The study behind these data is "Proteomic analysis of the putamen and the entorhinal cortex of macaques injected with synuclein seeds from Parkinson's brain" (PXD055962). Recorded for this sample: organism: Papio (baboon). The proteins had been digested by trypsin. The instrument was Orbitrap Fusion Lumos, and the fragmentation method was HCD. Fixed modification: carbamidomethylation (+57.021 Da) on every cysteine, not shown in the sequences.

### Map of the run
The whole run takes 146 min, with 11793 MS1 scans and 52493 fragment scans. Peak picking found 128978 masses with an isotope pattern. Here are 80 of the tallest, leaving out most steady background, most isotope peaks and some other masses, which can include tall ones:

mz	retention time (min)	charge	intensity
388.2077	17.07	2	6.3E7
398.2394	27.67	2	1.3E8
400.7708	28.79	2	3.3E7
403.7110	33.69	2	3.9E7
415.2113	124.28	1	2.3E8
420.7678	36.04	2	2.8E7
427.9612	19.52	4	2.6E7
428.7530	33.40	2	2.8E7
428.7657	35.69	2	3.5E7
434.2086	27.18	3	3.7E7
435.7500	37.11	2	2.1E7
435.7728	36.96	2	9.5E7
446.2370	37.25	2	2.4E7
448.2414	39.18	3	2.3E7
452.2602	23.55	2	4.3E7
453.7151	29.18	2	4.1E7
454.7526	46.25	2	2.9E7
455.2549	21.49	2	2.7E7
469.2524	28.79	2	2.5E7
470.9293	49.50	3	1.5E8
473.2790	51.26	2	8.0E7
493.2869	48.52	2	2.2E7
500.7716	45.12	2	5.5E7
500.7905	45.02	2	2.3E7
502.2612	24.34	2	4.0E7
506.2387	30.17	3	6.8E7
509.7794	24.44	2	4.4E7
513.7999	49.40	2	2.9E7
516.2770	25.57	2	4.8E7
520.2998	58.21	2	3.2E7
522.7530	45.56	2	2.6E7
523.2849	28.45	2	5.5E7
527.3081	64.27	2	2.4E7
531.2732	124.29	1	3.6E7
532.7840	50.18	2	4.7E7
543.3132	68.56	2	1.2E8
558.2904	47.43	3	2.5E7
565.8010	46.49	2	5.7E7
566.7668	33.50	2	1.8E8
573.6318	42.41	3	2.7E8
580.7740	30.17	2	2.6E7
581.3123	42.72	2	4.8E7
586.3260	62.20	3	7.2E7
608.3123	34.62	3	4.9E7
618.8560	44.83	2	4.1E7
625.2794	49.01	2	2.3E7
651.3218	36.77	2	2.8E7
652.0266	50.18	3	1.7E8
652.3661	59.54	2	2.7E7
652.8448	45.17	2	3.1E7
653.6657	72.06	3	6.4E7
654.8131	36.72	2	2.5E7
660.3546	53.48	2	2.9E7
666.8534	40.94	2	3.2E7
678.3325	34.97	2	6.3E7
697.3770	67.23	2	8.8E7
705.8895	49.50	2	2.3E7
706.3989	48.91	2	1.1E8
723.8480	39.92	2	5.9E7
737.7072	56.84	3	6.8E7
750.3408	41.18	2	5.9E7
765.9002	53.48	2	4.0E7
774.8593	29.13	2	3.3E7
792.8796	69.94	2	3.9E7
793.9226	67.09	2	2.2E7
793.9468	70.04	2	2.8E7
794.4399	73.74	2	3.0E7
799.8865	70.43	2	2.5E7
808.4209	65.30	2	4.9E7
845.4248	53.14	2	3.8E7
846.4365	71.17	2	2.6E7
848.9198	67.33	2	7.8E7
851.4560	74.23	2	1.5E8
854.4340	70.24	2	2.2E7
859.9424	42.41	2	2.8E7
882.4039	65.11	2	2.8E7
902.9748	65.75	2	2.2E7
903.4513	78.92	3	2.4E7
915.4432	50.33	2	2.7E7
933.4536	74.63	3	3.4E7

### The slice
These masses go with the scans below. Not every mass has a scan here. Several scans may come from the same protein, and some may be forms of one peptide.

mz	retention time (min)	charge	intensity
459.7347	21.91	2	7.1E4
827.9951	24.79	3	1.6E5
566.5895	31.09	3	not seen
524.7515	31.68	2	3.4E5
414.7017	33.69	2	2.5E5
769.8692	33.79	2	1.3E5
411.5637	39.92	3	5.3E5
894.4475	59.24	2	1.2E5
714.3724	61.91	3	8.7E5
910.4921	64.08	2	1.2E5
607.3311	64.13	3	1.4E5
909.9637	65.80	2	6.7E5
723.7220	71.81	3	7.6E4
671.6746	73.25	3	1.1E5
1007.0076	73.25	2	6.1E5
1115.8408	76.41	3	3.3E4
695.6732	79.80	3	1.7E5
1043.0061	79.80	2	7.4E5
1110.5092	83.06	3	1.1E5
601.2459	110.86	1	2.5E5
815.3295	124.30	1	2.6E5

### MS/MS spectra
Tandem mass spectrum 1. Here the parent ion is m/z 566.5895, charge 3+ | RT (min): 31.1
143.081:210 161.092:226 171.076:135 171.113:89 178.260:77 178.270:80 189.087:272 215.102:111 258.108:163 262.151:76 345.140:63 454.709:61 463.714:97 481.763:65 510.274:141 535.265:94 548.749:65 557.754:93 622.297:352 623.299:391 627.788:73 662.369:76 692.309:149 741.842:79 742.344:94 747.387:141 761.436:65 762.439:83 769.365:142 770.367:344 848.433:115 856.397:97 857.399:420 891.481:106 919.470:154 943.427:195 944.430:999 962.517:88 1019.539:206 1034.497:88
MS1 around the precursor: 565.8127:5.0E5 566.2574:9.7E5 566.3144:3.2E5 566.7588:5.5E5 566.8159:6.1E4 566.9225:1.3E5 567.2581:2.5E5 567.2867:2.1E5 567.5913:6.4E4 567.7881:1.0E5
Labelled peaks: y11-NH3++ 623.30; y7 848.43; y8 919.47
Ranked matches:
* SSSSSEDVASSNQKER	low, 60%
* something unlisted	low, 40%
Source protein: Tyrosine-protein kinase (BMX, A0A096N4L2, Papio anubis), if the peptide is right
Likely interfering peptide: STSSFSCLSR (2+, m/z 566.26): b2 189.09; y2 262.15; y4 535.27; y5 622.30; y6 769.37; y7 856.40; y8 943.43

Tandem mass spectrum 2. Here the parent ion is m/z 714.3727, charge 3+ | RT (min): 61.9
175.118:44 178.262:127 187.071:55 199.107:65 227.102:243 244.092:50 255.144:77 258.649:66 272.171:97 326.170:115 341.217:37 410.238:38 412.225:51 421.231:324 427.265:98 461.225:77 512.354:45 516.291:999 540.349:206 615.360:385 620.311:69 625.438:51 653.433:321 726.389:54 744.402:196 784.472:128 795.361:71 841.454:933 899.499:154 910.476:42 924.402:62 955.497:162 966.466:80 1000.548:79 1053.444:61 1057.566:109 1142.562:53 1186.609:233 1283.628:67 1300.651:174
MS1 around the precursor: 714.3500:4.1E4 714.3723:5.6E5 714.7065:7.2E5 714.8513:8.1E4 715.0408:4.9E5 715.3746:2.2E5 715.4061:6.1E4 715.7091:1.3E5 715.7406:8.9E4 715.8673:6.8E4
Labelled peaks: y1 175.12; GE internal 187.07; PE-CO internal 199.11; PE internal 227.10; EN internal 244.09; y2-NH3 255.14; y4++ 258.65; y2 272.17; PEV internal 326.17; NIL internal 341.22; b4-NH3 410.24; y7-H2O++ 412.23; y7++ 421.23; b4 427.27; a5 512.35; y4 516.29; b5 540.35; y5 615.36; a6 625.44; b6 653.43; y6-H2O 726.39; y6 744.40; b7 784.47; y7 841.45; b8 899.50; y8 955.50; b9 1000.55; b10 1057.57; b11 1186.61; b12-NH3 1283.63; b12 1300.65
Ranked matches:
* KANILIMDTGENPEVPFPR	high, 99%
Source protein: V-type proton ATPase subunit a (ATP6V0A1, A0A096P5T1, Papio anubis)

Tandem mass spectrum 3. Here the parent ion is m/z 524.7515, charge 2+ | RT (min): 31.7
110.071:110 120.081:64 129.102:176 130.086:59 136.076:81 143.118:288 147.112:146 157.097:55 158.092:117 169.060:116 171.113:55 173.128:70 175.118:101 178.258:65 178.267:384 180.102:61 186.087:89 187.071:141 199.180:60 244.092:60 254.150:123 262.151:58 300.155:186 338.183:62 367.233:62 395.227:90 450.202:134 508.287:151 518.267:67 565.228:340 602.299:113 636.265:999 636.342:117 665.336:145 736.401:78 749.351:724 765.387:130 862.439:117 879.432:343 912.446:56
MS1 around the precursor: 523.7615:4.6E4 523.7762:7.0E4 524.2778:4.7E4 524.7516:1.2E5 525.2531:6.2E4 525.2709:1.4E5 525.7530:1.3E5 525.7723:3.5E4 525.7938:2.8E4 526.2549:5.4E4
Labelled peaks: y1-H2O 129.10; y1-NH3 130.09; GI-CO internal 143.12; y1 147.11; b2-H2O 169.06; GI internal 171.11; b2 187.07; b3 300.16; b4-H2O 395.23; y3 450.20; y4 565.23; y5 636.27; y6 749.35; y7 862.44
Ranked matches:
* EGILADCE(me)K	fairly high, 90%
Source protein: Solute carrier family 7 member 14 (SLC7A14, A0A096N7Z7, Papio anubis)

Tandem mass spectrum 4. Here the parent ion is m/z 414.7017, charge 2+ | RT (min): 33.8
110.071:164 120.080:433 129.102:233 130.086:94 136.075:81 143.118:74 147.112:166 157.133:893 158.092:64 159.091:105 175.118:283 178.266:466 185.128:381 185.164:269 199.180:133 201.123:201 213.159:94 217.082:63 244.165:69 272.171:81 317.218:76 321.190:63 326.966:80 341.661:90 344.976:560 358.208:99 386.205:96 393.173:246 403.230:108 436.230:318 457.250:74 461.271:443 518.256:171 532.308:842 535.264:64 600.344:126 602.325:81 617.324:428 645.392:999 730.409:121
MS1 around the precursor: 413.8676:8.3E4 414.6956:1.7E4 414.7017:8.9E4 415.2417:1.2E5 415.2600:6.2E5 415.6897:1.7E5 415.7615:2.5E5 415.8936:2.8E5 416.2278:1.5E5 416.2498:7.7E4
Labelled peaks: no assignments
Ranked matches: unidentified

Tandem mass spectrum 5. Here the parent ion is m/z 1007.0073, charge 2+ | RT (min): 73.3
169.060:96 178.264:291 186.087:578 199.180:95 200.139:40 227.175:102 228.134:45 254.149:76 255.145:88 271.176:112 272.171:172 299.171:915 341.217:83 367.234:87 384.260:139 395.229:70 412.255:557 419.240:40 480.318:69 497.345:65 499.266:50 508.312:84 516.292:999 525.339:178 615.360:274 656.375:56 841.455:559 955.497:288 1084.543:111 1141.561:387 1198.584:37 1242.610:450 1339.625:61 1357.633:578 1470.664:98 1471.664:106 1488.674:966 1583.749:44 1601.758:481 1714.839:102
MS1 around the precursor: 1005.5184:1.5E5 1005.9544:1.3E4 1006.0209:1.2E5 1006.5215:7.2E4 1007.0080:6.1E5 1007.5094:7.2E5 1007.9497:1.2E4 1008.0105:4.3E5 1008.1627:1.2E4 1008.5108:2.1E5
Compared with scan 2, the neutral mass is about 128.10 Da lighter. Recurring here: that scan's y2, y4, y5, y7 and y8. Shifted by that mass: that scan's b4 to 299.17 (b3 here), b5 to 412.26 (b4 here), b6 to 525.34 (b5 here), b7 to 656.38 (b6 here).
Labelled peaks: b2-NH3 169.06; b2 186.09; IL-CO internal 199.18; NI-CO internal 200.14; IL internal 227.18; NI internal 228.13; y2-NH3 255.15; a3 271.18; y2 272.17; b3 299.17; NIL internal 341.22; a4 384.26; b4-NH3 395.23; b4 412.26; y3 419.24; a5 497.35; y4-NH3 499.27; b5-NH3 508.31; y4 516.29; b5 525.34; y5 615.36; b6 656.38; y7 841.46; y8 955.50; y9 1084.54; y10 1141.56; y11 1242.61; y12-H2O 1339.63; y12 1357.63; y13-H2O 1470.66; y13-H2O isotope 1471.66; y13 1488.67; y14-H2O 1583.75; y14 1601.76; y15 1714.84
Ranked matches:
* ANILIMDTGENPEVPFPR	high, 99%
Source protein: V-type proton ATPase subunit a (ATP6V0A1, A0A096P5T1, Papio anubis)

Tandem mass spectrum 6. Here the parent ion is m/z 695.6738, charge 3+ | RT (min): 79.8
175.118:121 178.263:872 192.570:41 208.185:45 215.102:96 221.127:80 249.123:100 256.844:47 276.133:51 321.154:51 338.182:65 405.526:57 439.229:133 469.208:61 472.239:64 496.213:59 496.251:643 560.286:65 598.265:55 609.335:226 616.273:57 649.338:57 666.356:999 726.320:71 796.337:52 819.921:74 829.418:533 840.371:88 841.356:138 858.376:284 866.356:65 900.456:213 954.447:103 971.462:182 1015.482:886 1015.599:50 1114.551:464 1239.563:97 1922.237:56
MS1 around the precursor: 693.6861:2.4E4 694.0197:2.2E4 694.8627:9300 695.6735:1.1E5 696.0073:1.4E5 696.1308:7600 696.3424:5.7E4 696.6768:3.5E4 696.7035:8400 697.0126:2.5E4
Labelled peaks: y1 175.12; VD internal 215.10; a2 221.13; b2 249.12; FQ internal 276.13; y2-NH3 321.15; y2 338.18; y3 439.23; b4 469.21; y4 496.25; b5-H2O 598.27; y5 609.34; b5 616.27; y6 666.36; b6-H2O 726.32; y7 829.42; b7-H2O 840.37; b7-NH3 841.36; b7 858.38; y8 900.46; b8 971.46; y9 1015.48; y10 1114.55; b11-NH3 1239.56
Ranked matches:
* FTYGFQNIVDAYGIGTYR	high, 99%
Source protein: V-type proton ATPase subunit a (ATP6V0A1, A0A096P5T1, Papio anubis)

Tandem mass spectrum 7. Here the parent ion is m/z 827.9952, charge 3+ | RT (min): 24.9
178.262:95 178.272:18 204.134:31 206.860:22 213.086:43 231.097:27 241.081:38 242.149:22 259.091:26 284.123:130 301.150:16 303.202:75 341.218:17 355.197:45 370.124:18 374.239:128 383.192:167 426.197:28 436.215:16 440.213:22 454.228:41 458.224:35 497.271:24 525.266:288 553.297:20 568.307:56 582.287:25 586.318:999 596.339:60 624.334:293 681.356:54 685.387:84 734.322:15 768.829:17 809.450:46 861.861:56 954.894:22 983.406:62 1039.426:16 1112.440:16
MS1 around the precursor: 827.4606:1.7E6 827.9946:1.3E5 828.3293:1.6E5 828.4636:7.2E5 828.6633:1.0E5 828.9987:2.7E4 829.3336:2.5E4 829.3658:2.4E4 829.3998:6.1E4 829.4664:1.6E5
Labelled peaks: a2 231.10; b2-H2O 241.08; b2 259.09; b3-H2O 370.12; y6 734.32; y13++ 768.83; y15++ 861.86; y17++ 954.89; y18++ 983.41; y19-NH3++ 1039.43; y20++ 1112.44
Ranked matches:
* EEEEGGEGEEGEETKEAEEEEK	fairly high, 90%
Source protein: Neurofilament light polypeptide (NEFL, A0A096NG79, Papio anubis)

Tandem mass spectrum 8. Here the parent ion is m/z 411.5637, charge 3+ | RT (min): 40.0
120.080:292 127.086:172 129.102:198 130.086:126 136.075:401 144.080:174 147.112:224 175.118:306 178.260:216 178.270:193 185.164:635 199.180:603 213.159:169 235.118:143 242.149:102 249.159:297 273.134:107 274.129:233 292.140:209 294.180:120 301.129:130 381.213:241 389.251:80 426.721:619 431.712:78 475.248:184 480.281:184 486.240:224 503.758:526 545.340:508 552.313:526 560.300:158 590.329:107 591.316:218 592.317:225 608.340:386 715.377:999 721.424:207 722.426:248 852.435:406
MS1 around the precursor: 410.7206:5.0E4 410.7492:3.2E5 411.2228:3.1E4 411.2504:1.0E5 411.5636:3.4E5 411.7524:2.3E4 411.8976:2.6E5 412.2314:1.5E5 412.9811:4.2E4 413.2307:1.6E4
Labelled peaks: Imm-Y 136.08; y1 175.12; a2 199.18; PH internal 235.12; HY-CO internal 273.13; GPH internal 292.14; HY internal 301.13; y3 389.25; y6++ 426.72; y7++ 475.25; y8++ 503.76; y4 552.31; y9++ 560.30; y5 715.38; y6 852.44
Ranked matches:
* LIGPHYYTLR	high, 99%
Source protein: Solute carrier family 7 member 14 (SLC7A14, A0A096N7Z7, Papio anubis)
Likely interfering peptide: VLQVSFK (2+, m/z 410.75): y1 147.11; b2 213.16; y2 294.18; y3 381.21; y4 480.28; y5 608.34; y6 721.42

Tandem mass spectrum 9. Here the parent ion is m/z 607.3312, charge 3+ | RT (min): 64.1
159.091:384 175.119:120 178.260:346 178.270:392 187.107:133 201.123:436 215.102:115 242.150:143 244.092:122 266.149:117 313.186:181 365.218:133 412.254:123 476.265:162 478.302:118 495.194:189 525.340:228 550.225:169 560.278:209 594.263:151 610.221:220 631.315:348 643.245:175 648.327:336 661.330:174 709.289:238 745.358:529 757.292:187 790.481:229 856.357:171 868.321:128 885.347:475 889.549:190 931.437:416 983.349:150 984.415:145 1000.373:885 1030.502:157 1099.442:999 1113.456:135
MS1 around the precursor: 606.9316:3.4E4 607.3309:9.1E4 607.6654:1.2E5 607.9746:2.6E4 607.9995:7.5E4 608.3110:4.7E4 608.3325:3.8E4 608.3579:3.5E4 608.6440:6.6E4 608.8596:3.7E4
Labelled peaks: Imm-W 159.09; y1 175.12; b2 242.15; PPA internal 266.15; b3 313.19; PPAV internal 365.22; b4 412.25; b5 525.34; y4 560.28; y5 631.32; y11++ 648.33; y6 745.36; b8 790.48; b9 889.55; y7 931.44; y8 1030.50
Ranked matches:
* LQAVLPPAVWNAEQQR	high, 99%
Source protein: SH3-containing GRB2-like protein 3-interacting protein 1 (SGIP1, A0A096N715, Papio anubis)

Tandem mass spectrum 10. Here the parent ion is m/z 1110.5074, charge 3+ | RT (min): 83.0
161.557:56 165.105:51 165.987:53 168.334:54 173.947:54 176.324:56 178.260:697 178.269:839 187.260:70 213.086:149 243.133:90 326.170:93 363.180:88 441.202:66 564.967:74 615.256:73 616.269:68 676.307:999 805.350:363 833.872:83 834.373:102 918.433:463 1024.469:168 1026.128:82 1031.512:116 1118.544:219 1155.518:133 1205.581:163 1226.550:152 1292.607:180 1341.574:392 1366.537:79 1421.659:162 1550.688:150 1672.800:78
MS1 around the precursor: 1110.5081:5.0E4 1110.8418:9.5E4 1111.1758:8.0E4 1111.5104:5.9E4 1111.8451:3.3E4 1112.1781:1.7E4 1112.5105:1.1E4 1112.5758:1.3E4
Labelled peaks: DP internal 213.09; LE internal 243.13; PDL internal 326.17; y3 363.18; y6 676.31; y7 805.35; b14++ 833.87; b14++ isotope 834.37; y8 918.43; b8 1024.47; y9 1031.51; y10 1118.54; b9 1155.52; y11 1205.58; b10 1226.55; y12 1292.61; b11 1341.57; y13 1421.66; y14 1550.69
Ranked matches:
* KTQQFFDEMADPDLLEESSSLLEPSEMGR	high, 99%
Source protein: V-type proton ATPase subunit a (ATP6V0A1, A0A096P5T1, Papio anubis)

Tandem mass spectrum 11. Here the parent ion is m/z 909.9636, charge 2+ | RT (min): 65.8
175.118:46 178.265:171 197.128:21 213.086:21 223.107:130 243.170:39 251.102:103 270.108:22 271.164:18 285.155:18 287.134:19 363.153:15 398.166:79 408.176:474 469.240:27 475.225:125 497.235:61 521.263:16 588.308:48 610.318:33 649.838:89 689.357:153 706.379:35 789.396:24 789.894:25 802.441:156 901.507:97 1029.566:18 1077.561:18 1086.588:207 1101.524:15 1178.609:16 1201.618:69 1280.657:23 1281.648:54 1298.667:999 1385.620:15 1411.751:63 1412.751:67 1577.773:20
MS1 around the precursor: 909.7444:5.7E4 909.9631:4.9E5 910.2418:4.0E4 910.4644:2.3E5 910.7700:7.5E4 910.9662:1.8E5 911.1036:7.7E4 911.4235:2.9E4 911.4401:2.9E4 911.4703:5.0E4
Labelled peaks: no assignments
Ranked matches: unidentified

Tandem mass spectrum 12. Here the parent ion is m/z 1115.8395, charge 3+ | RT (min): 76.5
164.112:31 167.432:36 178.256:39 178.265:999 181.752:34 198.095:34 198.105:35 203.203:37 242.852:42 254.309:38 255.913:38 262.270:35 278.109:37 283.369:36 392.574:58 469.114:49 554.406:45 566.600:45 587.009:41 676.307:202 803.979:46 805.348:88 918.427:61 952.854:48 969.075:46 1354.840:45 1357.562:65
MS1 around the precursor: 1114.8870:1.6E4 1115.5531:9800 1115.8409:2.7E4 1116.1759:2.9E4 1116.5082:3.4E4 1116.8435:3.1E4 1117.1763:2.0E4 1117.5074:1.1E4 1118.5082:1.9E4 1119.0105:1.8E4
Against scan 10, this peptide measures about 16.00 Da heavier. Shared peaks include that scan's y6, y7 and y8. Moved by the same mass: that scan's b11 to 1357.56.
Labelled peaks: y6 676.31; y7 805.35; y8 918.43; b11 1357.56
Ranked matches:
* KTQQFFDEM(ox)ADPDLLEESSSLLEPSEMGR	low, 60%
* something unlisted	low, 40%
Source protein: V-type proton ATPase subunit a (ATP6V0A1, A0A096P5T1, Papio anubis), if the peptide is right

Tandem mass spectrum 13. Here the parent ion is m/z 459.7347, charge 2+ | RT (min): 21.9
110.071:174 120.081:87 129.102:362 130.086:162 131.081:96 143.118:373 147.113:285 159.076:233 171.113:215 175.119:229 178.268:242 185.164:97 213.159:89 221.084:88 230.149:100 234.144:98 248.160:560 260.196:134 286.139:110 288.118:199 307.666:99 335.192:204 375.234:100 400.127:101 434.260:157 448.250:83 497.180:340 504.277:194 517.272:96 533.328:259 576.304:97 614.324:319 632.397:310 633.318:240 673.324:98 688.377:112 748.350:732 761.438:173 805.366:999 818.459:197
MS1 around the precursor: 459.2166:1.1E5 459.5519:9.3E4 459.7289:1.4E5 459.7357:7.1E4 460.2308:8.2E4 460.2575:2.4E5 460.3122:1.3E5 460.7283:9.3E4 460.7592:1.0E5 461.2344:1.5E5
Labelled peaks: a2 143.12; b2 171.11; y1 175.12; LGD internal 286.14; y4 448.25; y5 576.30; y6-H2O 673.32; y7 748.35
Ranked matches:
* GLGDQSVSR	high, 98%
Source protein: Sorbin and SH3 domain containing 2 (SORBS2, A0A2I3N7P2, Papio anubis)
Likely interfering peptide: TGEVVVTSK (2+, m/z 460.26): y1 147.11; b2 159.08; y2 234.14; b3 288.12; y3 335.19; y4 434.26; y5 533.33; y6 632.40; y7 761.44; y8 818.46

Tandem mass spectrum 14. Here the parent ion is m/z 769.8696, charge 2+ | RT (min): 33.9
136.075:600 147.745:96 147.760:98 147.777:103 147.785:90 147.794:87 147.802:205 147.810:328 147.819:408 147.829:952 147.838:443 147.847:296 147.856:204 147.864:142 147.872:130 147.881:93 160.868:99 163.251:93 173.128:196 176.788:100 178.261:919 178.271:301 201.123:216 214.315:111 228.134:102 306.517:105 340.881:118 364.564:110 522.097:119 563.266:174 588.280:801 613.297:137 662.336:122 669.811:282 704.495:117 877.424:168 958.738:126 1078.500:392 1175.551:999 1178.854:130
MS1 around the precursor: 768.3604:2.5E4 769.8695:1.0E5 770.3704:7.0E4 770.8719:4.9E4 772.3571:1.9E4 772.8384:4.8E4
Labelled peaks: Imm-Y 136.08; a2 173.13; b2 201.12; y5 563.27; y11++ 588.28; PSNSQV internal 613.30; y6 662.34; y12++ 669.81; y8 877.42; y10 1078.50; y11 1175.55
Ranked matches:
* SLYPSNSQVSEEAK	fairly high, 90%
Source protein: Secretogranin-1 (CHGB, A0A2I3MZB6, Papio anubis)

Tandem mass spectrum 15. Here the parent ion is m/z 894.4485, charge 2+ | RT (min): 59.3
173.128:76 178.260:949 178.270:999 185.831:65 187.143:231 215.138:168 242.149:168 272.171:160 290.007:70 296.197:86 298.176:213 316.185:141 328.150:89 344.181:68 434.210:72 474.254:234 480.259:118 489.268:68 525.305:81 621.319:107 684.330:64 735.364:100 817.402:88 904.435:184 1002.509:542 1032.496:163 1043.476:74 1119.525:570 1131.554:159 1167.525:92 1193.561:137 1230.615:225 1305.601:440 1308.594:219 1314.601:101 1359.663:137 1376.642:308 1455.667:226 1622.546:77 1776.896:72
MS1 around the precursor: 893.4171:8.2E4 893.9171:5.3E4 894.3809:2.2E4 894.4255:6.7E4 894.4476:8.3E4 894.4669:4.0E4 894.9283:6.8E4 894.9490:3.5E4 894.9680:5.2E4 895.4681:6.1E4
Labelled peaks: y2 272.17; y7 817.40; y8 904.44; y9 1032.50; y10 1119.53; y11 1305.60; y12 1376.64
Ranked matches:
* GLLQAWSQSSTEEVPR	fairly high, 90%
Source protein: Sorbin and SH3 domain containing 2 (SORBS2, A0A2I3N7P2, Papio anubis)
Likely interfering peptide: TITLEVEPSDTIENVK (2+, m/z 894.47): b2 215.14; b3 316.19; y4 489.27; y9 1002.51; y10 1131.55; y11 1230.62; y12 1359.66

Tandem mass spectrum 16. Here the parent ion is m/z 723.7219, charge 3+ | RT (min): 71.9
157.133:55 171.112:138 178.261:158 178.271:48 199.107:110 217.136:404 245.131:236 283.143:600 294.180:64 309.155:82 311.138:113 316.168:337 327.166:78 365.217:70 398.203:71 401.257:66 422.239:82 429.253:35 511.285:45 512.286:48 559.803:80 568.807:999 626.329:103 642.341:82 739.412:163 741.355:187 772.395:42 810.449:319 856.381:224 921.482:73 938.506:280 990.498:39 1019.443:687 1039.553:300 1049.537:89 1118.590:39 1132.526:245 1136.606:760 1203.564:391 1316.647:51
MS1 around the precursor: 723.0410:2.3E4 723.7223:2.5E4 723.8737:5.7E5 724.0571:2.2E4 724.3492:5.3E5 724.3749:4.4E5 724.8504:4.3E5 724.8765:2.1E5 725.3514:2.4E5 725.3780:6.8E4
Labelled peaks: y2 294.18; y3 365.22; y4 512.29; y7 739.41
Ranked matches:
* LEEEGEQFVKKIGGIFAFK	low, 60%
* something unlisted	low, 40%
Source protein: Sterol carrier protein 2 (SCP2, A0A096NWA7, Papio anubis), if the peptide is right
Likely interfering peptide: MLAIYDGFDGFAK (2+, m/z 724.35): b2 245.13; b3 316.17; y4 422.24; b4 429.25; y7 741.36; y8 856.38; y9 1019.44; y10 1132.53; y11 1203.56; y12 1316.65

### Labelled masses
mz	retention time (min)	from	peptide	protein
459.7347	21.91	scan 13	GLGDQSVSR	SORBS2
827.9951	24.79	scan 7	EEEEGGEGEEGEETKEAEEEEK	NEFL
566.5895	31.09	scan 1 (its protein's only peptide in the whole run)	SSSSSEDVASSNQKER (uncertain)	BMX, if the peptide is right (rests on one peptide)
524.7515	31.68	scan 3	EGILADCE(me)K	SLC7A14
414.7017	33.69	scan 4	unassigned	-
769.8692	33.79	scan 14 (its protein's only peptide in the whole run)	SLYPSNSQVSEEAK	CHGB (rests on one peptide)
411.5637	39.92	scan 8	LIGPHYYTLR	SLC7A14
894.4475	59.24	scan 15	GLLQAWSQSSTEEVPR	SORBS2
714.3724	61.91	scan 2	KANILIMDTGENPEVPFPR	ATP6V0A1
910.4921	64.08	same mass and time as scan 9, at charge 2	LQAVLPPAVWNAEQQR	SGIP1
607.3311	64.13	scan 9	LQAVLPPAVWNAEQQR	SGIP1
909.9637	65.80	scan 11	unassigned	-
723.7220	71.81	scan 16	LEEEGEQFVKKIGGIFAFK (uncertain)	SCP2, if the peptide is right
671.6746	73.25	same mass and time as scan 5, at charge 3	ANILIMDTGENPEVPFPR	ATP6V0A1
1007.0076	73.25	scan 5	ANILIMDTGENPEVPFPR	ATP6V0A1
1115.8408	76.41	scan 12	KTQQFFDEM(ox)ADPDLLEESSSLLEPSEMGR (uncertain)	ATP6V0A1, if the peptide is right
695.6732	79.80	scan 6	FTYGFQNIVDAYGIGTYR	ATP6V0A1
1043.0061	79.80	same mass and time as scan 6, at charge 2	FTYGFQNIVDAYGIGTYR	ATP6V0A1
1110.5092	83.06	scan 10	KTQQFFDEMADPDLLEESSSLLEPSEMGR	ATP6V0A1
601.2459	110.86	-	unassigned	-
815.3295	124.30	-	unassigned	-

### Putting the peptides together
- Scans 2, 5, 6 and 10: 4 peptides of V-type proton ATPase subunit a (ATP6V0A1, A0A096P5T1, Papio anubis). These scans cover residues 74-92, 134-162 and 370-387 of its 837 residues. Scan 12 may belong here too.
- Scans 3 and 8: 2 peptides of Solute carrier family 7 member 14 (SLC7A14, A0A096N7Z7, Papio anubis). These scans cover residues 453-461 and 536-545 of its 771 residues.
- Scans 13 and 15: 2 peptides of Sorbin and SH3 domain containing 2 (SORBS2, A0A2I3N7P2, Papio anubis). These scans cover residues 368-376 and 588-603 of its 1190 residues.